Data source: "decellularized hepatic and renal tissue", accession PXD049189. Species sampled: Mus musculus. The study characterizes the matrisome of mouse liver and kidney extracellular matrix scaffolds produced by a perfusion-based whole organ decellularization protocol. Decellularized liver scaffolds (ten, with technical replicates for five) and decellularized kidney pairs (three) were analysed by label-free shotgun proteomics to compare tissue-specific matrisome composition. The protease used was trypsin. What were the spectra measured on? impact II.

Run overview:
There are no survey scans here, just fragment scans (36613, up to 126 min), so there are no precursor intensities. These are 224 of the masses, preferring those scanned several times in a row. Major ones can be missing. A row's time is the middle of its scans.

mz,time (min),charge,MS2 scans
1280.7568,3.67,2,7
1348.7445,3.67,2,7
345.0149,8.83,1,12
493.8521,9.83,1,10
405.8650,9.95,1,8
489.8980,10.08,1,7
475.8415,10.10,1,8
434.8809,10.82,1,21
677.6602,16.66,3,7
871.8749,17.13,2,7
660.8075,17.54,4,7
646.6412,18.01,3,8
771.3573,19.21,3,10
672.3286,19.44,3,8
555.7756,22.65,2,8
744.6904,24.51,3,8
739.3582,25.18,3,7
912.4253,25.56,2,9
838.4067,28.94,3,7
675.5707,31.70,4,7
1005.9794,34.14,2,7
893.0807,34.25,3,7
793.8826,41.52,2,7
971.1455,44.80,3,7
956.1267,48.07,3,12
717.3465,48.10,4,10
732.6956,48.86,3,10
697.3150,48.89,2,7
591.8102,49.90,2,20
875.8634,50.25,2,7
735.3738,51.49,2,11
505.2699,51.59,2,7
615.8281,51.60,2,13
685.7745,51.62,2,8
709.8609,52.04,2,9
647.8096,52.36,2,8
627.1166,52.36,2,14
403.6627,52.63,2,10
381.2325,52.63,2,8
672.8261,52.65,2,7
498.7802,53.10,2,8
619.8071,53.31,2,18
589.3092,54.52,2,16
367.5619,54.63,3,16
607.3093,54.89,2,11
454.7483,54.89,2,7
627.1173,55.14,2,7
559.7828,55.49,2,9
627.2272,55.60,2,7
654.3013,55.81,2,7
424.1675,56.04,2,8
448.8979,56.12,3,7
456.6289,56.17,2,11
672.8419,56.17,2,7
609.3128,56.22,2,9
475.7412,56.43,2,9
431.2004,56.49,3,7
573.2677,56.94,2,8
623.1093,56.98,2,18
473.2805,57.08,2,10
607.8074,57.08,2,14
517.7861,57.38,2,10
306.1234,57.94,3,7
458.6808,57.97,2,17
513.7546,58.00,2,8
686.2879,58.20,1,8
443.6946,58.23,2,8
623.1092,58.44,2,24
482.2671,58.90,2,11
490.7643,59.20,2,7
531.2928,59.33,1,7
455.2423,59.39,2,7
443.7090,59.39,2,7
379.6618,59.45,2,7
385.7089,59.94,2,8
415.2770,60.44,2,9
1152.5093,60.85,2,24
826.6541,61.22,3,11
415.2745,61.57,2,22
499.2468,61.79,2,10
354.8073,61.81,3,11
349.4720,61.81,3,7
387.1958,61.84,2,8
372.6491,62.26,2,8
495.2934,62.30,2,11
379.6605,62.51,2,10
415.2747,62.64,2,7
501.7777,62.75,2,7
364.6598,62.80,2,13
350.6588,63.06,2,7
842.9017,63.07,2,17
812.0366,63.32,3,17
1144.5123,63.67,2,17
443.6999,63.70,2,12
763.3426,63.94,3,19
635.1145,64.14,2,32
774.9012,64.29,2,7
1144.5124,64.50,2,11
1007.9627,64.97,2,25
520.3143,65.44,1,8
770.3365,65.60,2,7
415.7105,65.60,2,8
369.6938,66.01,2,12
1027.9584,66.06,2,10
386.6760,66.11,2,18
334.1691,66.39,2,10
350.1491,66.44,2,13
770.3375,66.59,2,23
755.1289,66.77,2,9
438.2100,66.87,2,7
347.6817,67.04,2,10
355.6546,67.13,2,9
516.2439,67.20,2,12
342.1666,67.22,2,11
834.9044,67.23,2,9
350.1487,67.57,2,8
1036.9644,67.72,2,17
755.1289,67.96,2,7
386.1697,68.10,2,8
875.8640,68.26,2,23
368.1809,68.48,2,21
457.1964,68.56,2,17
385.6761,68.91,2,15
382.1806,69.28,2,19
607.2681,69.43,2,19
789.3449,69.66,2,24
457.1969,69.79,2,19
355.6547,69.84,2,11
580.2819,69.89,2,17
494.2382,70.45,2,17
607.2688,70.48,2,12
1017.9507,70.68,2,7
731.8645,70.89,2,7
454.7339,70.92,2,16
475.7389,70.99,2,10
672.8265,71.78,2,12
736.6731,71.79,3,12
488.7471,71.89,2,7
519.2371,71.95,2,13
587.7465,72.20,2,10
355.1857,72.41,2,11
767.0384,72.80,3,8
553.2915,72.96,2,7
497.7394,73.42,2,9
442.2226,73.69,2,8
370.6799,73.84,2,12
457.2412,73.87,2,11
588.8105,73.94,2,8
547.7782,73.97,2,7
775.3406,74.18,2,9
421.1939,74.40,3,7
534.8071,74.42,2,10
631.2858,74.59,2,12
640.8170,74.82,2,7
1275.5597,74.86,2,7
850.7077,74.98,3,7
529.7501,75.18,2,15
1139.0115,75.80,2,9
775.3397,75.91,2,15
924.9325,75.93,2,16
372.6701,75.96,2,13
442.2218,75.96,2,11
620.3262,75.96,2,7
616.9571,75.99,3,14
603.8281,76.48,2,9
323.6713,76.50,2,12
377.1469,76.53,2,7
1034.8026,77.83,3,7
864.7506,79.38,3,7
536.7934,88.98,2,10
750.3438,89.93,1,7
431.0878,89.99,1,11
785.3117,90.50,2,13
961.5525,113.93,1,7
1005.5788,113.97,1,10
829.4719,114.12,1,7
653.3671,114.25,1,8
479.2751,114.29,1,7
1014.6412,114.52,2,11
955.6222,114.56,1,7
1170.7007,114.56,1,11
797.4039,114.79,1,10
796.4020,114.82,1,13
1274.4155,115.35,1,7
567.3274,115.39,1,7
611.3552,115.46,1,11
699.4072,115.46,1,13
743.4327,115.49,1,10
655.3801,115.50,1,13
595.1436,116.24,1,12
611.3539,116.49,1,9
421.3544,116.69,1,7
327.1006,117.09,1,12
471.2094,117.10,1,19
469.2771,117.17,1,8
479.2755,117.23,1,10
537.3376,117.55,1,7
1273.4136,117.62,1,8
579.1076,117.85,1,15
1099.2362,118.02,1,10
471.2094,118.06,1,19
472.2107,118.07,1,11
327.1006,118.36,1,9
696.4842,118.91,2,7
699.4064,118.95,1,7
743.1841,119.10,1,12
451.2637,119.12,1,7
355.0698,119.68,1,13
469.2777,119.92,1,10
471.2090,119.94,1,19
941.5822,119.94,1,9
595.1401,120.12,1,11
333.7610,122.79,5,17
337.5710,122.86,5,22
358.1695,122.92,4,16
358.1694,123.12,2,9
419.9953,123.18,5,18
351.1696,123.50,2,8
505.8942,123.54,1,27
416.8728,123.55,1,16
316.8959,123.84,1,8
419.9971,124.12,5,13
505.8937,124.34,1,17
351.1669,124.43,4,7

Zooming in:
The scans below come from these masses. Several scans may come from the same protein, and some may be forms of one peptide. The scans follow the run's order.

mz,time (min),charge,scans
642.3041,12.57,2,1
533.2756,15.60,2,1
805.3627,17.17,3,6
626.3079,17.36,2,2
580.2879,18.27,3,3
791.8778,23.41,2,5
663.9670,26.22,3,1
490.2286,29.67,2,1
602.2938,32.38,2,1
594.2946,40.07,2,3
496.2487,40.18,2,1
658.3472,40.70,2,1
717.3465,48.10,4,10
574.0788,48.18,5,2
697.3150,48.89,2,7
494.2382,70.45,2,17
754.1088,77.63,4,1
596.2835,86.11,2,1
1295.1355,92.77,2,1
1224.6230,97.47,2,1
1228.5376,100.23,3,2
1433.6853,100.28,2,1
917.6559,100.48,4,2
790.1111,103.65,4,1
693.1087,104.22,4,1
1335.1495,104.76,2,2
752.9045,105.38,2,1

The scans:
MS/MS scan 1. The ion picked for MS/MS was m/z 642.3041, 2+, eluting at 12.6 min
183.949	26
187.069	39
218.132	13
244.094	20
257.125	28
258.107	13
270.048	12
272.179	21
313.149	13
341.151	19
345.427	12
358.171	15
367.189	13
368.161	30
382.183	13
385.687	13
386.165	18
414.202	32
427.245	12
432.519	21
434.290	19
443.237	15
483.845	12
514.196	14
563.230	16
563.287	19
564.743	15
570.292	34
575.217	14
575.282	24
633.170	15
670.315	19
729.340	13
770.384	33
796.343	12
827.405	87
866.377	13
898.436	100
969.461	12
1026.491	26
Shortlist:
- GEAGAAGP[+15.9949]SGP[+15.9949]AGPR (less likely)
- GEAGAAGP[+15.9949]SGPAGP[+15.9949]R (less likely)
The doubt is over which residue is modified.
Peak labels for the leading candidate:
183.949	26 (?)
187.069	39 (b2)
218.132	13 (?)
244.094	20 (?)
257.125	28 (int. GAAG)
258.107	13 (b3)
270.048	12 (?)
272.179	21 (?)
313.149	13 (int. AAGP[+15.9949])
341.151	19 (?)
345.427	12 (?)
358.171	15 (a5)
367.189	13 (?)
368.161	30 (b5-18)
382.183	13 (?)
385.687	13 (y8^2+)
386.165	18 (b5)
414.202	32 (y9^2+)
427.245	12 (?)
432.519	21 (?)
434.290	19 (?)
443.237	15 (?)
483.845	12 (?)
514.196	14 (?)
563.230	16 (?)
563.287	19 (?)
564.743	15 (?)
570.292	34 (y6)
575.217	14 (?)
575.282	24 (?)
633.170	15 (?)
670.315	19 (?)
729.340	13 (?)
770.384	33 (y8)
796.343	12 (?)
827.405	87 (y9)
866.377	13 (b11-18)
898.436	100 (y10)
969.461	12 (y11)
1026.491	26 (y12)

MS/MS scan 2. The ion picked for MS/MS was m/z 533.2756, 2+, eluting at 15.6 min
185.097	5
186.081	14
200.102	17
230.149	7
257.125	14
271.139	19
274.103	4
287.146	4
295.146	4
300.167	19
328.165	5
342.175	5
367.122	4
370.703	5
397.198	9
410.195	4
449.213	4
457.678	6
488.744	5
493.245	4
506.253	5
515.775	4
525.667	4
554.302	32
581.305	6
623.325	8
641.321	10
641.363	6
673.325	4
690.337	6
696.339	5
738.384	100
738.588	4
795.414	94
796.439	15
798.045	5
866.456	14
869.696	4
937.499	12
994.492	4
Shortlist:
- AGAAGPSGPAGPR (almost certain)
Peak labels:
185.097	5 (?)
186.081	14 (?)
200.102	17 (b3)
230.149	7 (?)
257.125	14 (int. GAAG)
271.139	19 (b4)
274.103	4 (?)
287.146	4 (?)
295.146	4 (?)
300.167	19 (a5)
328.165	5 (b5)
342.175	5 (?)
367.122	4 (?)
370.703	5 (?)
397.198	9 (?)
410.195	4 (?)
449.213	4 (?)
457.678	6 (?)
488.744	5 (y12-18^2+)
493.245	4 (?)
506.253	5 (?)
515.775	4 (?)
525.667	4 (?)
554.302	32 (y6)
581.305	6 (?)
623.325	8 (y7-18)
641.321	10 (?)
641.363	6 (?)
673.325	4 (?)
690.337	6 (?)
696.339	5 (?)
738.384	100 (y8)
738.588	4 (?)
795.414	94 (y9)
796.439	15 (?)
798.045	5 (?)
866.456	14 (y10)
869.696	4 (?)
937.499	12 (y11)
994.492	4 (y12)

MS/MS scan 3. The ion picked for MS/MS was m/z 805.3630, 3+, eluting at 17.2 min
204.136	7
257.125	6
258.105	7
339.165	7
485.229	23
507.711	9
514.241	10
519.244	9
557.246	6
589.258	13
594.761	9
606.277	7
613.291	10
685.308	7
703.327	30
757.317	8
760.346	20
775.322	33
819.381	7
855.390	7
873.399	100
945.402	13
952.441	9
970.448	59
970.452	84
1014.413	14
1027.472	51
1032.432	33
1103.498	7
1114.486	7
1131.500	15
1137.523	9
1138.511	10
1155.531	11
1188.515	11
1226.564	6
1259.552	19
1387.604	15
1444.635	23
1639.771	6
Shortlist: not identified

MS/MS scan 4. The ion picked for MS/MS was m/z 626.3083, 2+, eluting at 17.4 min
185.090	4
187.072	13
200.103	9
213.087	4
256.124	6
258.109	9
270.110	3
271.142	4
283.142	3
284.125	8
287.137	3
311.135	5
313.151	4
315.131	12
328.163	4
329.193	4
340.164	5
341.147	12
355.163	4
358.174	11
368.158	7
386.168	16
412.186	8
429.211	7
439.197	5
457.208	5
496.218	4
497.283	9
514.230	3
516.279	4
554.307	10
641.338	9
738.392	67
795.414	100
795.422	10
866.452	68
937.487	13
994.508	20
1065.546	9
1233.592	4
Compared with scan 2, the neutral mass is about 186.07 Da heavier. Recurring here: scan 2's y6, y8, y9, y10, y11 and y12. Shifted by that mass: scan 2's b3 to 386.168 (b5 here), b4 to 457.208 (b6 here), b5 to 514.230 (b7 here).
Shortlist:
- GEAGAAGPSGPAGPR (almost certain)
Peak labels:
185.090	4 (?)
187.072	13 (b2)
200.103	9 (int. AGA)
213.087	4 (?)
256.124	6 (?)
258.109	9 (b3)
270.110	3 (?)
271.142	4 (int. AGAA)
283.142	3 (int. GPAG)
284.125	8 (?)
287.137	3 (a4)
311.135	5 (?)
313.151	4 (int. AGPS)
315.131	12 (b4)
328.163	4 (?)
329.193	4 (y3)
340.164	5 (?)
341.147	12 (?)
355.163	4 (?)
358.174	11 (a5)
368.158	7 (b5-18)
386.168	16 (b5)
412.186	8 (?)
429.211	7 (a6)
439.197	5 (b6-18)
457.208	5 (b6)
496.218	4 (b7-18)
497.283	9 (y5)
514.230	3 (b7)
516.279	4 (?)
554.307	10 (y6)
641.338	9 (y7)
738.392	67 (y8)
795.414	100 (y9)
795.422	10 (?)
866.452	68 (y10)
937.487	13 (y11)
994.508	20 (y12)
1065.546	9 (y13)
1233.592	4 (?)

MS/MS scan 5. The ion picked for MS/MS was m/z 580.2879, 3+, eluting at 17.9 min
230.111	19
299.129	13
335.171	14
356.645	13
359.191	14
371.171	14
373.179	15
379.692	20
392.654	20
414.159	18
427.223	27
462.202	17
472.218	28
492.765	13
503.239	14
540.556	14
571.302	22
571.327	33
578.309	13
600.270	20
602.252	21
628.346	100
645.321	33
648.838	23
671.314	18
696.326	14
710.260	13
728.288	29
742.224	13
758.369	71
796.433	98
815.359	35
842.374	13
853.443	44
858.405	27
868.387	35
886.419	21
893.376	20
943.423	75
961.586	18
Shortlist:
- RGSP[+15.9949]GEAGSAGPAGP[+15.9949]P[+15.9949]GLR (less likely)
Peak labels:
230.111	19 (?)
299.129	13 (?)
335.171	14 (?)
356.645	13 (?)
359.191	14 (?)
371.171	14 (?)
373.179	15 (?)
379.692	20 (?)
392.654	20 (?)
414.159	18 (?)
427.223	27 (y9^2+)
462.202	17 (?)
472.218	28 (b11^2+)
492.765	13 (?)
503.239	14 (?)
540.556	14 (?)
571.302	22 (?)
571.327	33 (y5)
578.309	13 (?)
600.270	20 (b6)
602.252	21 (?)
628.346	100 (y6)
645.321	33 (?)
648.838	23 (?)
671.314	18 (b7)
696.326	14 (?)
710.260	13 (?)
728.288	29 (?)
742.224	13 (?)
758.369	71 (?)
796.433	98 (y8)
815.359	35 (b9)
842.374	13 (?)
853.443	44 (y9)
858.405	27 (a10)
868.387	35 (b10-18)
886.419	21 (b10)
893.376	20 (?)
943.423	75 (b11)
961.586	18 (?)

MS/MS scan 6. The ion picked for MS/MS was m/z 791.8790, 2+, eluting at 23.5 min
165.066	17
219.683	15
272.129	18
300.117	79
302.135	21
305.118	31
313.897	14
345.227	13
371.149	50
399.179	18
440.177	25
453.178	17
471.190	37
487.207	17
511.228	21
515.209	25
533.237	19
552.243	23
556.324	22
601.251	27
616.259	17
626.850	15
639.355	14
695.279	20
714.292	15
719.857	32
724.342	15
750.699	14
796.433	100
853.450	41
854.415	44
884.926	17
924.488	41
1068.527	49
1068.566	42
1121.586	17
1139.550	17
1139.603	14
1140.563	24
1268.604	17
Shortlist:
- GSP[+15.9949]GEAGSAGP[+15.9949]AGPP[+15.9949]GLR (less likely)
- GSP[+15.9949]GEAGSAGPAGP[+15.9949]P[+15.9949]GLR (less likely)
The doubt is over which residue is modified.
Peak labels for the leading candidate:
165.066	17 (?)
219.683	15 (?)
272.129	18 (?)
300.117	79 (int. P[+15.9949]GE)
302.135	21 (?)
305.118	31 (?)
313.897	14 (?)
345.227	13 (y3)
371.149	50 (?)
399.179	18 (?)
440.177	25 (?)
453.178	17 (?)
471.190	37 (?)
487.207	17 (?)
511.228	21 (?)
515.209	25 (b6)
533.237	19 (?)
552.243	23 (?)
556.324	22 (?)
601.251	27 (?)
616.259	17 (?)
626.850	15 (?)
639.355	14 (?)
695.279	20 (?)
714.292	15 (?)
719.857	32 (y16^2+)
724.342	15 (?)
750.699	14 (?)
796.433	100 (y8)
853.450	41 (y9)
854.415	44 (?)
884.926	17 (?)
924.488	41 (y10)
1068.527	49 (y12)
1068.566	42 (?)
1121.586	17 (y13-18)
1139.550	17 (?)
1139.603	14 (y13)
1140.563	24 (?)
1268.604	17 (y14)

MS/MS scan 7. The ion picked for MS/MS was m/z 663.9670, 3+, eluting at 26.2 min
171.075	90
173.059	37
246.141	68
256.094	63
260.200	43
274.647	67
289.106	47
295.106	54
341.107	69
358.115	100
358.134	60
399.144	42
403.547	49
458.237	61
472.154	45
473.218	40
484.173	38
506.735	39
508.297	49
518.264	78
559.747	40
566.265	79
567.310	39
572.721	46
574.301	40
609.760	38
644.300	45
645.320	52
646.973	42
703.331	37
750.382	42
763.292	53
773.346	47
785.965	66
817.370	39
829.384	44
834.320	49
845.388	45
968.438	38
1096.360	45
Shortlist:
- GDQGPMGHQGPVGQEGEPGR (more likely than not)
Peak labels:
171.075	90 (?)
173.059	37 (b2)
246.141	68 (?)
256.094	63 (?)
260.200	43 (?)
274.647	67 (?)
289.106	47 (?)
295.106	54 (?)
341.107	69 (b4-17)
358.115	100 (?)
358.134	60 (b4)
399.144	42 (?)
403.547	49 (?)
458.237	61 (y4)
472.154	45 (?)
473.218	40 (?)
484.173	38 (?)
506.735	39 (?)
508.297	49 (?)
518.264	78 (?)
559.747	40 (?)
566.265	79 (?)
567.310	39 (?)
572.721	46 (?)
574.301	40 (?)
609.760	38 (b13^2+)
644.300	45 (y6)
645.320	52 (?)
646.973	42 (?)
703.331	37 (?)
750.382	42 (?)
763.292	53 (b8-17)
773.346	47 (?)
785.965	66 (?)
817.370	39 (?)
829.384	44 (y8)
834.320	49 (?)
845.388	45 (y17^2+)
968.438	38 (?)
1096.360	45 (?)

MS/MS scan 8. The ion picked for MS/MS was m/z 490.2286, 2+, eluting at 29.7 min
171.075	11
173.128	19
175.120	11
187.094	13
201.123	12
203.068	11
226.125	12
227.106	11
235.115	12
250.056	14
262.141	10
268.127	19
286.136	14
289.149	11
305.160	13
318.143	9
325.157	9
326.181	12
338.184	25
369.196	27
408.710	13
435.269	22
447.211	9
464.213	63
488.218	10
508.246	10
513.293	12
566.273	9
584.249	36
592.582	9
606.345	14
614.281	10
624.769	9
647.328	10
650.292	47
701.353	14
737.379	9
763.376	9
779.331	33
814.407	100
Shortlist:
- SLEWSSDR (almost certain)
Peak labels:
171.075	11 (?)
173.128	19 (a2)
175.120	11 (y1)
187.094	13 (?)
201.123	12 (b2)
203.068	11 (?)
226.125	12 (?)
227.106	11 (?)
235.115	12 (?)
250.056	14 (?)
262.141	10 (?)
268.127	19 (?)
286.136	14 (?)
289.149	11 (?)
305.160	13 (?)
318.143	9 (?)
325.157	9 (?)
326.181	12 (?)
338.184	25 (?)
369.196	27 (?)
408.710	13 (?)
435.269	22 (?)
447.211	9 (?)
464.213	63 (y4)
488.218	10 (?)
508.246	10 (?)
513.293	12 (?)
566.273	9 (?)
584.249	36 (?)
592.582	9 (?)
606.345	14 (?)
614.281	10 (?)
624.769	9 (?)
647.328	10 (?)
650.292	47 (y5)
701.353	14 (?)
737.379	9 (?)
763.376	9 (?)
779.331	33 (y6)
814.407	100 (?)

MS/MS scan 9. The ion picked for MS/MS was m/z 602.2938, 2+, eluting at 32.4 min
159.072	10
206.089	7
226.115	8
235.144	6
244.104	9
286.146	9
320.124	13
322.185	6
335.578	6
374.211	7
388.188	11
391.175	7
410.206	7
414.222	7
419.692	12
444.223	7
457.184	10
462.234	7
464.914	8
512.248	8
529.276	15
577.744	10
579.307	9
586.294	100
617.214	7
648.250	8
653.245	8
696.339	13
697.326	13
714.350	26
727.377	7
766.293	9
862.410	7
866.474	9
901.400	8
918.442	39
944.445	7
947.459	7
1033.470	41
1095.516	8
Shortlist:
- GLDGFQGP[+15.9949]SGPR (less likely)
- GLDGFQGPSGP[+15.9949]R (less likely)
The doubt is over which residue is modified.
Peak labels for the leading candidate:
159.072	10 (?)
206.089	7 (?)
226.115	8 (?)
235.144	6 (?)
244.104	9 (?)
286.146	9 (?)
320.124	13 (int. DGF)
322.185	6 (?)
335.578	6 (?)
374.211	7 (?)
388.188	11 (?)
391.175	7 (?)
410.206	7 (?)
414.222	7 (?)
419.692	12 (?)
444.223	7 (?)
457.184	10 (?)
462.234	7 (?)
464.914	8 (?)
512.248	8 (y5-17)
529.276	15 (y5)
577.744	10 (?)
579.307	9 (?)
586.294	100 (y6)
617.214	7 (?)
648.250	8 (?)
653.245	8 (?)
696.339	13 (y7-18)
697.326	13 (y7-17)
714.350	26 (y7)
727.377	7 (?)
766.293	9 (?)
862.410	7 (?)
866.474	9 (?)
901.400	8 (?)
918.442	39 (y9)
944.445	7 (?)
947.459	7 (?)
1033.470	41 (y10)
1095.516	8 (?)

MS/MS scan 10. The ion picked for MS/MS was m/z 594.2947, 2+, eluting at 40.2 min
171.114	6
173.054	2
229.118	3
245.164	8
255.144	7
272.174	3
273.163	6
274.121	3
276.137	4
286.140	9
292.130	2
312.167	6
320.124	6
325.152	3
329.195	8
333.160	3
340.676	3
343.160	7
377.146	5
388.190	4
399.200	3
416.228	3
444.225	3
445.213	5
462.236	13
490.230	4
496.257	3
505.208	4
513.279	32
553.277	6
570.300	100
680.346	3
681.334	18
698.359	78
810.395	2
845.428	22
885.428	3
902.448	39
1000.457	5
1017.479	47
Shortlist:
- GLDGFQGPSGPR (almost certain)
Peak labels:
171.114	6 (b2)
173.054	2 (int. DG)
229.118	3 (int. LD)
245.164	8 (?)
255.144	7 (y2-17)
272.174	3 (y2)
273.163	6 (?)
274.121	3 (?)
276.137	4 (int. FQ)
286.140	9 (b3)
292.130	2 (?)
312.167	6 (y3-17)
320.124	6 (int. DGF)
325.152	3 (b4-18)
329.195	8 (y3)
333.160	3 (?)
340.676	3 (y7-18^2+)
343.160	7 (b4)
377.146	5 (?)
388.190	4 (?)
399.200	3 (y4-17)
416.228	3 (y4)
444.225	3 (?)
445.213	5 (?)
462.236	13 (a5)
490.230	4 (b5)
496.257	3 (y5-17)
505.208	4 (?)
513.279	32 (y5)
553.277	6 (y6-17)
570.300	100 (y6)
680.346	3 (y7-18)
681.334	18 (y7-17)
698.359	78 (y7)
810.395	2 (?)
845.428	22 (y8)
885.428	3 (y9-17)
902.448	39 (y9)
1000.457	5 (y10-17)
1017.479	47 (y10)

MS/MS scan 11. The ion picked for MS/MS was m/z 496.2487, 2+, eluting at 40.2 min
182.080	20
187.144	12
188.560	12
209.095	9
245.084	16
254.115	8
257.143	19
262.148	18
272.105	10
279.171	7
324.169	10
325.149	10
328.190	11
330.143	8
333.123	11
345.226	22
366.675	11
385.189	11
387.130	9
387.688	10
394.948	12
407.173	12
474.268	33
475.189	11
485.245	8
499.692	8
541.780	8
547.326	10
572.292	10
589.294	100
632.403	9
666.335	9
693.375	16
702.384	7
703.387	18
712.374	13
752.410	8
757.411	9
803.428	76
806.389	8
Shortlist:
- GMTLDEGIR (almost certain)
Peak labels:
182.080	20 (?)
187.144	12 (?)
188.560	12 (?)
209.095	9 (?)
245.084	16 (?)
254.115	8 (?)
257.143	19 (?)
262.148	18 (?)
272.105	10 (b3-18)
279.171	7 (?)
324.169	10 (?)
325.149	10 (?)
328.190	11 (?)
330.143	8 (?)
333.123	11 (?)
345.226	22 (y3)
366.675	11 (?)
385.189	11 (b4-18)
387.130	9 (?)
387.688	10 (?)
394.948	12 (?)
407.173	12 (?)
474.268	33 (y4)
475.189	11 (?)
485.245	8 (?)
499.692	8 (?)
541.780	8 (?)
547.326	10 (?)
572.292	10 (?)
589.294	100 (y5)
632.403	9 (?)
666.335	9 (?)
693.375	16 (?)
702.384	7 (y6)
703.387	18 (?)
712.374	13 (?)
752.410	8 (?)
757.411	9 (?)
803.428	76 (y7)
806.389	8 (?)

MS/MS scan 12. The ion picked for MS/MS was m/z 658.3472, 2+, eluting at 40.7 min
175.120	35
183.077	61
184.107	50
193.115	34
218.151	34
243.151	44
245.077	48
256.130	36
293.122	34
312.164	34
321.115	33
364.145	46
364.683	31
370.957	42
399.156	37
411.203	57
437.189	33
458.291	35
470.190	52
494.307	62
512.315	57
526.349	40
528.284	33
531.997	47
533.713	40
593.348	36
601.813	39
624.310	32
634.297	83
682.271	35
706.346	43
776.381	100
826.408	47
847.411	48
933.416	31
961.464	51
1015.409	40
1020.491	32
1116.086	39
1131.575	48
Shortlist:
- LALGNAAADATEAK (almost certain)
Peak labels:
175.120	35 (?)
183.077	61 (?)
184.107	50 (?)
193.115	34 (?)
218.151	34 (y2)
243.151	44 (?)
245.077	48 (?)
256.130	36 (?)
293.122	34 (?)
312.164	34 (?)
321.115	33 (?)
364.145	46 (?)
364.683	31 (?)
370.957	42 (?)
399.156	37 (?)
411.203	57 (?)
437.189	33 (?)
458.291	35 (?)
470.190	52 (?)
494.307	62 (?)
512.315	57 (?)
526.349	40 (?)
528.284	33 (?)
531.997	47 (?)
533.713	40 (?)
593.348	36 (b7-18)
601.813	39 (y13^2+)
624.310	32 (?)
634.297	83 (y6)
682.271	35 (?)
706.346	43 (?)
776.381	100 (y8)
826.408	47 (?)
847.411	48 (y9)
933.416	31 (?)
961.464	51 (y10)
1015.409	40 (?)
1020.491	32 (?)
1116.086	39 (?)
1131.575	48 (y12)

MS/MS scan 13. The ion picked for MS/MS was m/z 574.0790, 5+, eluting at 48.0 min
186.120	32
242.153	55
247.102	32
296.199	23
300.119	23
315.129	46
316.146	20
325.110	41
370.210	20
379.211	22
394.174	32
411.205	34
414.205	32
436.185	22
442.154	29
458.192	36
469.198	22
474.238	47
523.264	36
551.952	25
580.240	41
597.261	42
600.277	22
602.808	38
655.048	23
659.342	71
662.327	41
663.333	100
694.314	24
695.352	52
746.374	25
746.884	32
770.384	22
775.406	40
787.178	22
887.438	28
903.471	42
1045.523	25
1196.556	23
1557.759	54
Shortlist:
- GEQGPAGPP[+15.9949]GFQGLP[+15.9949]GPSGTTGEVGKP[+15.9949]GER (less likely)
Peak labels:
186.120	32 (?)
242.153	55 (?)
247.102	32 (?)
296.199	23 (?)
300.119	23 (int. P[+15.9949]GE)
315.129	46 (b3)
316.146	20 (?)
325.110	41 (?)
370.210	20 (?)
379.211	22 (?)
394.174	32 (?)
411.205	34 (?)
414.205	32 (?)
436.185	22 (?)
442.154	29 (?)
458.192	36 (?)
469.198	22 (b5)
474.238	47 (y4)
523.264	36 (y10^2+)
551.952	25 (?)
580.240	41 (b7-17)
597.261	42 (b7)
600.277	22 (int. PP[+15.9949]GFQG)
602.808	38 (?)
655.048	23 (?)
659.342	71 (y6)
662.327	41 (?)
663.333	100 (?)
694.314	24 (b8)
695.352	52 (?)
746.374	25 (?)
746.884	32 (?)
770.384	22 (y16-18^2+)
775.406	40 (?)
787.178	22 (?)
887.438	28 (?)
903.471	42 (?)
1045.523	25 (y10)
1196.556	23 (b13)
1557.759	54 (y16)

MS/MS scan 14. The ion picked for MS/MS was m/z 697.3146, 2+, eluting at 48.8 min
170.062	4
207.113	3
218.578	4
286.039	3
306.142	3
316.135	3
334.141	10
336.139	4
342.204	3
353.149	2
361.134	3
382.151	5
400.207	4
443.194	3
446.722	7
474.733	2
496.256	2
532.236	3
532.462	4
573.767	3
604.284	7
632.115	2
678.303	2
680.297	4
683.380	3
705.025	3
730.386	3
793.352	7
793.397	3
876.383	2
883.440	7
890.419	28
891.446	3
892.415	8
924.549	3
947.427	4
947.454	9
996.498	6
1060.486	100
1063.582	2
Shortlist:
- EGFP[+15.9949]GPP[+15.9949]GFM[+15.9949]GPR (less likely)
- EGFP[+15.9949]GPP[+15.9949]GFMGP[+15.9949]R (less likely)
The doubt is over which residue is modified.
Peak labels for the leading candidate:
170.062	4 (?)
207.113	3 (?)
218.578	4 (?)
286.039	3 (?)
306.142	3 (a3)
316.135	3 (b3-18)
334.141	10 (b3)
336.139	4 (?)
342.204	3 (?)
353.149	2 (?)
361.134	3 (?)
382.151	5 (?)
400.207	4 (?)
443.194	3 (?)
446.722	7 (?)
474.733	2 (?)
496.256	2 (?)
532.236	3 (?)
532.462	4 (?)
573.767	3 (?)
604.284	7 (y11^2+)
632.115	2 (?)
678.303	2 (?)
680.297	4 (?)
683.380	3 (?)
705.025	3 (?)
730.386	3 (?)
793.352	7 (y7)
793.397	3 (?)
876.383	2 (?)
883.440	7 (y9-64)
890.419	28 (y8)
891.446	3 (?)
892.415	8 (?)
924.549	3 (?)
947.427	4 (y9)
947.454	9 (?)
996.498	6 (?)
1060.486	100 (y10)
1063.582	2 (?)

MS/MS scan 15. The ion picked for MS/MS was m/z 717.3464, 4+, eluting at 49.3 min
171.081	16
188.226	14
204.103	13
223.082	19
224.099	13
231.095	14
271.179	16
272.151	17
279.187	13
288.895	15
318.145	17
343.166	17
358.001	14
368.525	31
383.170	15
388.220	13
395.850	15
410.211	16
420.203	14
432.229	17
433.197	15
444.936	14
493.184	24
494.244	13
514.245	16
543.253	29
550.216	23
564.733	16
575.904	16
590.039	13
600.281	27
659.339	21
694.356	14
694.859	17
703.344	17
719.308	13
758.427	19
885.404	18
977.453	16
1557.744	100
Shortlist: no confident match

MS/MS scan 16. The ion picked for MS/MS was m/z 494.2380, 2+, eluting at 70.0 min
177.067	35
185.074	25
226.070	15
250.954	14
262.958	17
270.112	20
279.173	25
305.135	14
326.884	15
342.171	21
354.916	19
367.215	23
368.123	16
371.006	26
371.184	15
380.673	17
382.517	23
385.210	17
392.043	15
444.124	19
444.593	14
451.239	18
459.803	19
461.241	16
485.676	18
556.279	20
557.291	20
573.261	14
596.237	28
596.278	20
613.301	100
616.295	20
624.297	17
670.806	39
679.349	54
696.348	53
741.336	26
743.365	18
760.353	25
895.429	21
Shortlist:
- AGVM[+15.9949]GPP[+15.9949]GNR (less likely)
Peak labels:
177.067	35 (?)
185.074	25 (?)
226.070	15 (?)
250.954	14 (?)
262.958	17 (?)
270.112	20 (?)
279.173	25 (?)
305.135	14 (?)
326.884	15 (?)
342.171	21 (?)
354.916	19 (?)
367.215	23 (?)
368.123	16 (?)
371.006	26 (?)
371.184	15 (?)
380.673	17 (y7^2+)
382.517	23 (?)
385.210	17 (?)
392.043	15 (?)
444.124	19 (?)
444.593	14 (?)
451.239	18 (?)
459.803	19 (?)
461.241	16 (?)
485.676	18 (?)
556.279	20 (y5)
557.291	20 (?)
573.261	14 (?)
596.237	28 (?)
596.278	20 (y6-17)
613.301	100 (y6)
616.295	20 (?)
624.297	17 (?)
670.806	39 (?)
679.349	54 (?)
696.348	53 (?)
741.336	26 (?)
743.365	18 (?)
760.353	25 (y7)
895.429	21 (?)

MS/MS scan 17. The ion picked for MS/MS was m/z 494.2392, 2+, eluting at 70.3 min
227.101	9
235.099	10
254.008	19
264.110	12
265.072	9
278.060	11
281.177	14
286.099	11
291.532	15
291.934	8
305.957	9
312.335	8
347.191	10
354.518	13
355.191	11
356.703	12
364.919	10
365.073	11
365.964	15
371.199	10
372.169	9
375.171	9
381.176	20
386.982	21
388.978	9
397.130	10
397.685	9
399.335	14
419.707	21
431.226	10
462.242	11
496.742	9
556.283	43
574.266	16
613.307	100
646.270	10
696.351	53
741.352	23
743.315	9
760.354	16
Shortlist:
- AGVM[+15.9949]GPP[+15.9949]GNR (less likely)
Peak labels:
227.101	9 (?)
235.099	10 (?)
254.008	19 (?)
264.110	12 (?)
265.072	9 (?)
278.060	11 (?)
281.177	14 (?)
286.099	11 (?)
291.532	15 (?)
291.934	8 (?)
305.957	9 (?)
312.335	8 (?)
347.191	10 (?)
354.518	13 (?)
355.191	11 (?)
356.703	12 (?)
364.919	10 (?)
365.073	11 (?)
365.964	15 (?)
371.199	10 (?)
372.169	9 (?)
375.171	9 (b4)
381.176	20 (?)
386.982	21 (?)
388.978	9 (?)
397.130	10 (?)
397.685	9 (?)
399.335	14 (?)
419.707	21 (?)
431.226	10 (?)
462.242	11 (precursor-64^2+)
496.742	9 (?)
556.283	43 (y5)
574.266	16 (?)
613.307	100 (y6)
646.270	10 (?)
696.351	53 (?)
741.352	23 (?)
743.315	9 (y7-17)
760.354	16 (y7)

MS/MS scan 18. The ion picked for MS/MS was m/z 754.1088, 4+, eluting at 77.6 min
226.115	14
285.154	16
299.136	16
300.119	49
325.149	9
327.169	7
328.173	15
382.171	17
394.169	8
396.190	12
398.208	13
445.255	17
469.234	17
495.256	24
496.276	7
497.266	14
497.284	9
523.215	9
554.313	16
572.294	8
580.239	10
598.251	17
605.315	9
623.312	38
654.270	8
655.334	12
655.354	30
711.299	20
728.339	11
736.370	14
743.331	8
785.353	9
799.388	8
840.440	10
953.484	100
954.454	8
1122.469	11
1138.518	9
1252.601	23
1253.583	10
Shortlist:
- GPP[+15.9949]GAVGAP[+15.9949]GPQGFQGPAGEP[+15.9949]GEP[+15.9949]GQTGPAGPR (less likely)
Peak labels:
226.115	14 (?)
285.154	16 (int. GAVG)
299.136	16 (int. P[+15.9949]GQ)
300.119	49 (int. GEP[+15.9949])
325.149	9 (b4)
327.169	7 (int. TGPA)
328.173	15 (y7^2+)
382.171	17 (?)
394.169	8 (?)
396.190	12 (b5)
398.208	13 (?)
445.255	17 (?)
469.234	17 (?)
495.256	24 (b6)
496.276	7 (?)
497.266	14 (?)
497.284	9 (y5)
523.215	9 (?)
554.313	16 (y6)
572.294	8 (?)
580.239	10 (?)
598.251	17 (int. P[+15.9949]GEP[+15.9949]GQ)
605.315	9 (b8-18)
623.312	38 (b8)
654.270	8 (?)
655.334	12 (?)
655.354	30 (y7)
711.299	20 (?)
728.339	11 (?)
736.370	14 (b9)
743.331	8 (?)
785.353	9 (?)
799.388	8 (?)
840.440	10 (y9)
953.484	100 (y10)
954.454	8 (?)
1122.469	11 (?)
1138.518	9 (?)
1252.601	23 (y13)
1253.583	10 (?)

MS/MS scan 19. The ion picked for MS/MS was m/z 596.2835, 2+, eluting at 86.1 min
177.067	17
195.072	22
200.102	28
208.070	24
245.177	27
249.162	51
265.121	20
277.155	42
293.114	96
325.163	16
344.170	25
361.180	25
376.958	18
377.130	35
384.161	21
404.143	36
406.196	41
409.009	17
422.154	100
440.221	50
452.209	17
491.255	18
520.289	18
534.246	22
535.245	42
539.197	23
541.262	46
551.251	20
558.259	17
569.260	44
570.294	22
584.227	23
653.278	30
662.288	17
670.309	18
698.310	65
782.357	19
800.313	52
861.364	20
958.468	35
Shortlist:
- YLYEEYLQA (almost certain)
Peak labels:
177.067	17 (?)
195.072	22 (?)
200.102	28 (y2-18)
208.070	24 (?)
245.177	27 (?)
249.162	51 (a2)
265.121	20 (?)
277.155	42 (b2)
293.114	96 (?)
325.163	16 (?)
344.170	25 (?)
361.180	25 (?)
376.958	18 (?)
377.130	35 (?)
384.161	21 (?)
404.143	36 (int. YEE-18)
406.196	41 (int. LYE)
409.009	17 (?)
422.154	100 (int. YEE)
440.221	50 (b3)
452.209	17 (?)
491.255	18 (?)
520.289	18 (?)
534.246	22 (?)
535.245	42 (?)
539.197	23 (?)
541.262	46 (a4)
551.251	20 (b4-18)
558.259	17 (?)
569.260	44 (b4)
570.294	22 (?)
584.227	23 (?)
653.278	30 (?)
662.288	17 (?)
670.309	18 (a5)
698.310	65 (b5)
782.357	19 (?)
800.313	52 (?)
861.364	20 (b6)
958.468	35 (?)

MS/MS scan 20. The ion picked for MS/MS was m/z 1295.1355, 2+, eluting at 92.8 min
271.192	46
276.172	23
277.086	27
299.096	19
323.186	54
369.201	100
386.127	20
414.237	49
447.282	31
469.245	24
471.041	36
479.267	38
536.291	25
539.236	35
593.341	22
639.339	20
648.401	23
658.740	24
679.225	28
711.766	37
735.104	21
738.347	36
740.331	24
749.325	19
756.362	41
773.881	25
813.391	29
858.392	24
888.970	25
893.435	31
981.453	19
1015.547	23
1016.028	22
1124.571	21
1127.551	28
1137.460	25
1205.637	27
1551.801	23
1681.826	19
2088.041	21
Shortlist:
- GSDGSVGPVGPAGPIGSAGPP[+15.9949]GFP[+15.9949]GAP[+15.9949]GPK (less likely)
- GSDGSVGPVGPAGPIGSAGP[+15.9949]P[+15.9949]GFPGAP[+15.9949]GPK (less likely)
- GSDGSVGPVGPAGP[+15.9949]IGSAGPP[+15.9949]GFPGAP[+15.9949]GPK (less likely)
The doubt is over which residue is modified.
Peak labels for the leading candidate:
271.192	46 (?)
276.172	23 (?)
277.086	27 (?)
299.096	19 (b4-18)
323.186	54 (?)
369.201	100 (?)
386.127	20 (b5-18)
414.237	49 (y4)
447.282	31 (?)
469.245	24 (?)
471.041	36 (?)
479.267	38 (?)
536.291	25 (?)
539.236	35 (?)
593.341	22 (?)
639.339	20 (?)
648.401	23 (?)
658.740	24 (?)
679.225	28 (?)
711.766	37 (?)
735.104	21 (?)
738.347	36 (b9-18)
740.331	24 (?)
749.325	19 (?)
756.362	41 (b9)
773.881	25 (?)
813.391	29 (?)
858.392	24 (?)
888.970	25 (?)
893.435	31 (?)
981.453	19 (b12)
1015.547	23 (?)
1016.028	22 (?)
1124.571	21 (?)
1127.551	28 (?)
1137.460	25 (?)
1205.637	27 (?)
1551.801	23 (y17)
1681.826	19 (?)
2088.041	21 (?)

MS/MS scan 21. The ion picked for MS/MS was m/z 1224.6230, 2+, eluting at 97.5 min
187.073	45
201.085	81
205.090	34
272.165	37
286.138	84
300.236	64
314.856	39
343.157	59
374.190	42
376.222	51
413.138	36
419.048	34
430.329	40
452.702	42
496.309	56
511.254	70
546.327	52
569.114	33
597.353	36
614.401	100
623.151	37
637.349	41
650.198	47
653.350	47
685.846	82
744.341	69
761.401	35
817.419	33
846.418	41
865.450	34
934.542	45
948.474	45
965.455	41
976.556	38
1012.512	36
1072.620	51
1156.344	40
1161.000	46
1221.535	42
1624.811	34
Shortlist:
- GEVGLP[+15.9949]GLSGPVGPP[+15.9949]GNP[+15.9949]GTNGLTGAK (less likely)
Peak labels:
187.073	45 (b2)
201.085	81 (?)
205.090	34 (?)
272.165	37 (?)
286.138	84 (b3)
300.236	64 (?)
314.856	39 (?)
343.157	59 (b4)
374.190	42 (?)
376.222	51 (y4)
413.138	36 (?)
419.048	34 (?)
430.329	40 (?)
452.702	42 (?)
496.309	56 (?)
511.254	70 (?)
546.327	52 (y6)
569.114	33 (?)
597.353	36 (?)
614.401	100 (?)
623.151	37 (?)
637.349	41 (?)
650.198	47 (?)
653.350	47 (?)
685.846	82 (?)
744.341	69 (?)
761.401	35 (y8)
817.419	33 (?)
846.418	41 (y19-18^2+)
865.450	34 (b10-18)
934.542	45 (?)
948.474	45 (?)
965.455	41 (?)
976.556	38 (?)
1012.512	36 (?)
1072.620	51 (?)
1156.344	40 (?)
1161.000	46 (?)
1221.535	42 (?)
1624.811	34 (?)

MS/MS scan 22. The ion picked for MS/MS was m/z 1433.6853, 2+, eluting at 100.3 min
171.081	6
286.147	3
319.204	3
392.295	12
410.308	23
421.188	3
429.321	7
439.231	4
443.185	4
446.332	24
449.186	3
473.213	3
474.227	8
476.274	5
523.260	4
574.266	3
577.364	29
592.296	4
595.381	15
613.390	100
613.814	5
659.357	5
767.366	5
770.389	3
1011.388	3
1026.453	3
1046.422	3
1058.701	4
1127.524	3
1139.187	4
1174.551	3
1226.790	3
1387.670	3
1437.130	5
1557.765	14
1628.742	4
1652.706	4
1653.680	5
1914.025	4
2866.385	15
Shortlist:
- GEQGPAGPP[+15.9949]GFQGLP[+15.9949]GPSGTTGEVGKP[+15.9949]GER (less likely)
Peak labels:
171.081	6 (?)
286.147	3 (y2-18)
319.204	3 (?)
392.295	12 (?)
410.308	23 (?)
421.188	3 (?)
429.321	7 (?)
439.231	4 (?)
443.185	4 (?)
446.332	24 (?)
449.186	3 (?)
473.213	3 (?)
474.227	8 (y4)
476.274	5 (?)
523.260	4 (?)
574.266	3 (?)
577.364	29 (?)
592.296	4 (?)
595.381	15 (?)
613.390	100 (?)
613.814	5 (?)
659.357	5 (y6)
767.366	5 (?)
770.389	3 (?)
1011.388	3 (?)
1026.453	3 (?)
1046.422	3 (?)
1058.701	4 (?)
1127.524	3 (?)
1139.187	4 (?)
1174.551	3 (?)
1226.790	3 (?)
1387.670	3 (y14)
1437.130	5 (?)
1557.765	14 (y16)
1628.742	4 (?)
1652.706	4 (?)
1653.680	5 (?)
1914.025	4 (?)
2866.385	15 (?)

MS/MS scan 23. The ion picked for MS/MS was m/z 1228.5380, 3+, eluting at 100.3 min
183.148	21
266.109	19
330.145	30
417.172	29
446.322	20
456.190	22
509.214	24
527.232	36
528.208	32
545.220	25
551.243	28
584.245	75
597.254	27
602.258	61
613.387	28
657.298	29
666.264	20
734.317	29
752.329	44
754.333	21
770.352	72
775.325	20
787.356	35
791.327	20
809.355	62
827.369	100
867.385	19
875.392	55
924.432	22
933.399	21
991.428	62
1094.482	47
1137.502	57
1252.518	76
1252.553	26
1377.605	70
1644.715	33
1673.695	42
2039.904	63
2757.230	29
Shortlist: unknown

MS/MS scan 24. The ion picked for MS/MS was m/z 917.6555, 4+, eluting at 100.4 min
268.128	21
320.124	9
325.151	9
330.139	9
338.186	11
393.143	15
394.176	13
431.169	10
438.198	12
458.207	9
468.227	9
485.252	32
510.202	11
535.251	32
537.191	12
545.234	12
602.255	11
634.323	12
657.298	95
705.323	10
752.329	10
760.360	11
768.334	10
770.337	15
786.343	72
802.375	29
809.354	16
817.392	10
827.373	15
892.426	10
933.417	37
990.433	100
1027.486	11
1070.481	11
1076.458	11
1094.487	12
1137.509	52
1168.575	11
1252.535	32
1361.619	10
Shortlist:
- GSQGSQGPAGPP[+15.9949]GPP[+15.9949]GPP[+15.9949]GPP[+15.9949]GVSGGGYDFGFEGDFYR (less likely)
Peak labels:
268.128	21 (int. GPP[+15.9949])
320.124	9 (int. DFG)
325.151	9 (int. GPP[+15.9949]G)
330.139	9 (b4)
338.186	11 (y2)
393.143	15 (int. GGYD)
394.176	13 (?)
431.169	10 (?)
438.198	12 (int. P[+15.9949]GPP[+15.9949]G)
458.207	9 (y7-18^2+)
468.227	9 (y3-17)
485.252	32 (y3)
510.202	11 (?)
535.251	32 (int. PP[+15.9949]GPP[+15.9949]G)
537.191	12 (?)
545.234	12 (b6)
602.255	11 (b7)
634.323	12 (?)
657.298	95 (y5)
705.323	10 (?)
752.329	10 (b9-18)
760.360	11 (?)
768.334	10 (y6-18)
770.337	15 (b9)
786.343	72 (y6)
802.375	29 (?)
809.354	16 (b10-18)
817.392	10 (?)
827.373	15 (b10)
892.426	10 (?)
933.417	37 (y7)
990.433	100 (y8)
1027.486	11 (?)
1070.481	11 (?)
1076.458	11 (b13-18)
1094.487	12 (b13)
1137.509	52 (y9)
1168.575	11 (?)
1252.535	32 (y10)
1361.619	10 (b16)

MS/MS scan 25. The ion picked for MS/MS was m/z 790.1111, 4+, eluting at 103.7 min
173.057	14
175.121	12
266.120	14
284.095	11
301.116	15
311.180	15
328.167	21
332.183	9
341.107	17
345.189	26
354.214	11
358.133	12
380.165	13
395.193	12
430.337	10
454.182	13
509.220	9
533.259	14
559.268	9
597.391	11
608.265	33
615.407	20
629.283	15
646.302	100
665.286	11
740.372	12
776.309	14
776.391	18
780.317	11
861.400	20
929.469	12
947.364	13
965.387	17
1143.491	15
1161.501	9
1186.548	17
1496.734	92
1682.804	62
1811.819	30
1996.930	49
Shortlist:
- GDQGPMGHQGPVGQEGEPGRP[+15.9949]GSP[+15.9949]GLP[+15.9949]GMP[+15.9949]GR (less likely)
- GDQGPMGHQGPVGQEGEP[+15.9949]GRPGSP[+15.9949]GLP[+15.9949]GMP[+15.9949]GR (less likely)
The doubt is over which residue is modified.
Peak labels for the leading candidate:
173.057	14 (b2)
175.121	12 (y1)
266.120	14 (?)
284.095	11 (?)
301.116	15 (b3)
311.180	15 (?)
328.167	21 (y3-17)
332.183	9 (?)
341.107	17 (b4-17)
345.189	26 (y3)
354.214	11 (?)
358.133	12 (b4)
380.165	13 (?)
395.193	12 (?)
430.337	10 (?)
454.182	13 (?)
509.220	9 (?)
533.259	14 (y5)
559.268	9 (?)
597.391	11 (?)
608.265	33 (int. PMGHQG)
615.407	20 (?)
629.283	15 (y6-17)
646.302	100 (y6)
665.286	11 (b14-17^2+)
740.372	12 (y15-17^2+)
776.309	14 (?)
776.391	18 (?)
780.317	11 (b8)
861.400	20 (?)
929.469	12 (y9)
947.364	13 (b10-18)
965.387	17 (b10)
1143.491	15 (b12-18)
1161.501	9 (b12)
1186.548	17 (y12)
1496.734	92 (y15)
1682.804	62 (y17)
1811.819	30 (y18)
1996.930	49 (y20)

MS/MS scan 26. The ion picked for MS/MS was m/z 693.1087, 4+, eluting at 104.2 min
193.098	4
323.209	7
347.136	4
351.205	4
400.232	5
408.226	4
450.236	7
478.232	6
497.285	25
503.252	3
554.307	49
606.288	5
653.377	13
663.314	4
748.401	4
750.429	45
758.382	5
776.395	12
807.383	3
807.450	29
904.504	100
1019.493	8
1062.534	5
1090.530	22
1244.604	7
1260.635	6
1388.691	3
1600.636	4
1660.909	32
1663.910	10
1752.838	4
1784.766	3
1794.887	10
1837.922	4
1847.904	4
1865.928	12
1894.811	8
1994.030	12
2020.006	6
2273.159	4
Shortlist:
- GYSGLQGLP[+15.9949]GLAGLHGDQGAPGPVGPAGPR (less likely)
Peak labels:
193.098	4 (a2)
323.209	7 (?)
347.136	4 (b4-18)
351.205	4 (int. PGPV)
400.232	5 (y4)
408.226	4 (int. PGPVG)
450.236	7 (a5)
478.232	6 (b5)
497.285	25 (y5)
503.252	3 (?)
554.307	49 (y6)
606.288	5 (b6)
653.377	13 (y7)
663.314	4 (b7)
748.401	4 (a8)
750.429	45 (y8)
758.382	5 (b8-18)
776.395	12 (b8)
807.383	3 (?)
807.450	29 (y9)
904.504	100 (y10)
1019.493	8 (?)
1062.534	5 (?)
1090.530	22 (?)
1244.604	7 (?)
1260.635	6 (?)
1388.691	3 (?)
1600.636	4 (?)
1660.909	32 (?)
1663.910	10 (?)
1752.838	4 (?)
1784.766	3 (?)
1794.887	10 (b19)
1837.922	4 (a20)
1847.904	4 (b20-18)
1865.928	12 (b20)
1894.811	8 (?)
1994.030	12 (y22)
2020.006	6 (b22)
2273.159	4 (b25)

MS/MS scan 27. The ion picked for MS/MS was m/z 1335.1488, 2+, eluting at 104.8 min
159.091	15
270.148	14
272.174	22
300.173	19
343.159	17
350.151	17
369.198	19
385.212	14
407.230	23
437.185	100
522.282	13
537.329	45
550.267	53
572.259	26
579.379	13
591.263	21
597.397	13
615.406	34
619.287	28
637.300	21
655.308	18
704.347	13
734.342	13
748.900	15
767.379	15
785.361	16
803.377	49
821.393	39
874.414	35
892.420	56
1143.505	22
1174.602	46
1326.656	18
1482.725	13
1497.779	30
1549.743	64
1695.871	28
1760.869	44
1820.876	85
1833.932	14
Shortlist:
- SYWLSTTAPLPMM[+15.9949]PVAEEEIKPY (about even)
- SYWLSTTAPLPM[+15.9949]MPVAEEEIKPY (less likely)
- SYWLSTTAPLP[+15.9949]MMPVAEEEIKPY (less likely)
The doubt is over which residue is modified.
Peak labels for the leading candidate:
159.091	15 (W immonium)
270.148	14 (int. TAP)
272.174	22 (?)
300.173	19 (?)
343.159	17 (?)
350.151	17 (?)
369.198	19 (?)
385.212	14 (?)
407.230	23 (y3)
437.185	100 (b3)
522.282	13 (?)
537.329	45 (?)
550.267	53 (b4)
572.259	26 (int. PMM[+15.9949]PV)
579.379	13 (?)
591.263	21 (?)
597.397	13 (?)
615.406	34 (?)
619.287	28 (b5-18)
637.300	21 (b5)
655.308	18 (?)
704.347	13 (?)
734.342	13 (?)
748.900	15 (?)
767.379	15 (?)
785.361	16 (?)
803.377	49 (?)
821.393	39 (?)
874.414	35 (?)
892.420	56 (b8-18)
1143.505	22 (?)
1174.602	46 (y10)
1326.656	18 (?)
1482.725	13 (?)
1497.779	30 (?)
1549.743	64 (y13)
1695.871	28 (y15-64)
1760.869	44 (?)
1820.876	85 (?)
1833.932	14 (?)

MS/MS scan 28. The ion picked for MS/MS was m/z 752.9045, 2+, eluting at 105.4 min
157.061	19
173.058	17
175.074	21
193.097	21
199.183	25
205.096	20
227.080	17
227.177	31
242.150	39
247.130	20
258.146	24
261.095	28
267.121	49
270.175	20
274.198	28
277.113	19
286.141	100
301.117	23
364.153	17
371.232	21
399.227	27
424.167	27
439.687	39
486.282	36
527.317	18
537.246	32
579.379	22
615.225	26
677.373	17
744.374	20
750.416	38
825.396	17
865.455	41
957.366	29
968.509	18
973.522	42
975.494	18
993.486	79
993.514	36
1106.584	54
Shortlist:
- GDILIQDLSFEVR (almost certain)
Peak labels:
157.061	19 (?)
173.058	17 (b2)
175.074	21 (?)
193.097	21 (?)
199.183	25 (?)
205.096	20 (?)
227.080	17 (?)
227.177	31 (?)
242.150	39 (?)
247.130	20 (?)
258.146	24 (a3)
261.095	28 (?)
267.121	49 (?)
270.175	20 (?)
274.198	28 (?)
277.113	19 (?)
286.141	100 (b3)
301.117	23 (?)
364.153	17 (int. SFE)
371.232	21 (a4)
399.227	27 (b4)
424.167	27 (?)
439.687	39 (?)
486.282	36 (?)
527.317	18 (?)
537.246	32 (?)
579.379	22 (?)
615.225	26 (?)
677.373	17 (?)
744.374	20 (?)
750.416	38 (y6)
825.396	17 (?)
865.455	41 (y7)
957.366	29 (?)
968.509	18 (?)
973.522	42 (?)
975.494	18 (y8-18)
993.486	79 (y8)
993.514	36 (?)
1106.584	54 (y9)

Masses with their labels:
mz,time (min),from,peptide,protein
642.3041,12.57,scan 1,GEAGAAGP[+15.9949]SGP[+15.9949]AGPR (only a guess),"Col1a2, if the peptide is right"
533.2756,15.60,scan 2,AGAAGPSGPAGPR,Col1a2
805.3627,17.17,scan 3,unlabelled,-
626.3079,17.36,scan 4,GEAGAAGPSGPAGPR,Col1a2
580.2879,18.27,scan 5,RGSP[+15.9949]GEAGSAGPAGP[+15.9949]P[+15.9949]GLR (only a guess),"Col1a2, if the peptide is right"
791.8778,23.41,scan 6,GSP[+15.9949]GEAGSAGP[+15.9949]AGPP[+15.9949]GLR (only a guess),"Col1a2, if the peptide is right"
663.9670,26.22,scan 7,GDQGPMGHQGPVGQEGEPGR (uncertain),"Col4a2, if the peptide is right"
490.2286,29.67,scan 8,SLEWSSDR,Lamc1
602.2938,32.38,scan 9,GLDGFQGP[+15.9949]SGPR (only a guess),"Col4a2, if the peptide is right"
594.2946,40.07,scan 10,GLDGFQGPSGPR,Col4a2
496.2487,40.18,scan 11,GMTLDEGIR,Tinagl1
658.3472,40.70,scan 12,LALGNAAADATEAK,Lamc1
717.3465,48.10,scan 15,unlabelled,-
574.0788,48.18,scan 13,GEQGPAGPP[+15.9949]GFQGLP[+15.9949]GPSGTTGEVGKP[+15.9949]GER (only a guess),"Col1a2, if the peptide is right"
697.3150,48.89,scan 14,EGFP[+15.9949]GPP[+15.9949]GFM[+15.9949]GPR (only a guess),"Col4a2, if the peptide is right"
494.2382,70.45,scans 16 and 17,AGVM[+15.9949]GPP[+15.9949]GNR (only a guess),"Col1a2, if the peptide is right"
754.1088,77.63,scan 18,GPP[+15.9949]GAVGAP[+15.9949]GPQGFQGPAGEP[+15.9949]GEP[+15.9949]GQTGPAGPR (only a guess),"Col1a2, if the peptide is right"
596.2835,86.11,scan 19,YLYEEYLQA,Abcd3
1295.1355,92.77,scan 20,GSDGSVGPVGPAGPIGSAGPP[+15.9949]GFP[+15.9949]GAP[+15.9949]GPK (only a guess),"Col1a2, if the peptide is right"
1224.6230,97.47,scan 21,GEVGLP[+15.9949]GLSGPVGPP[+15.9949]GNP[+15.9949]GTNGLTGAK (only a guess),"Col1a2, if the peptide is right"
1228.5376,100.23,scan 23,unlabelled,-
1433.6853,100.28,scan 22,GEQGPAGPP[+15.9949]GFQGLP[+15.9949]GPSGTTGEVGKP[+15.9949]GER (only a guess),"Col1a2, if the peptide is right"
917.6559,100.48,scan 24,GSQGSQGPAGPP[+15.9949]GPP[+15.9949]GPP[+15.9949]GPP[+15.9949]GVSGGGYDFGFEGDFYR (only a guess),"Col1a2, if the peptide is right"
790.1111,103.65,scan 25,GDQGPMGHQGPVGQEGEPGRP[+15.9949]GSP[+15.9949]GLP[+15.9949]GMP[+15.9949]GR (only a guess),"Col4a2, if the peptide is right"
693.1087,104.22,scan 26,GYSGLQGLP[+15.9949]GLAGLHGDQGAPGPVGPAGPR (only a guess),"Col1a2, if the peptide is right"
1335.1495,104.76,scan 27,SYWLSTTAPLPMM[+15.9949]PVAEEEIKPY (site uncertain),Col4a2
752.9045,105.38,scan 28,GDILIQDLSFEVR,Abcd3

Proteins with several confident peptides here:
- Scans 2 and 4: 2 peptides of Collagen alpha-2(I) chain (Col1a2, Q01149). These scans cover residues 700-714 of its 1372 residues. Scans 1, 5, 6, 13, 16, 17, 18, 20, 21, 22, 24 and 26 may belong here too.
- Scans 8 and 12: 2 peptides of Laminin subunit gamma-1 (Lamc1, P02468). These scans cover residues 535-542 and 1408-1421 of its 1607 residues.
- Scans 10 and 27: 2 peptides of Collagen alpha-2(IV) chain (Col4a2, P08122). These scans cover residues 321-332 and 1559-1581 of its 1707 residues. Scans 7, 9, 14 and 25 may belong here too.
- Scans 19 and 28: 2 peptides of ATP-binding cassette sub-family D member 3 (Abcd3, P55096). These scans cover residues 161-169 and 452-464 of its 659 residues.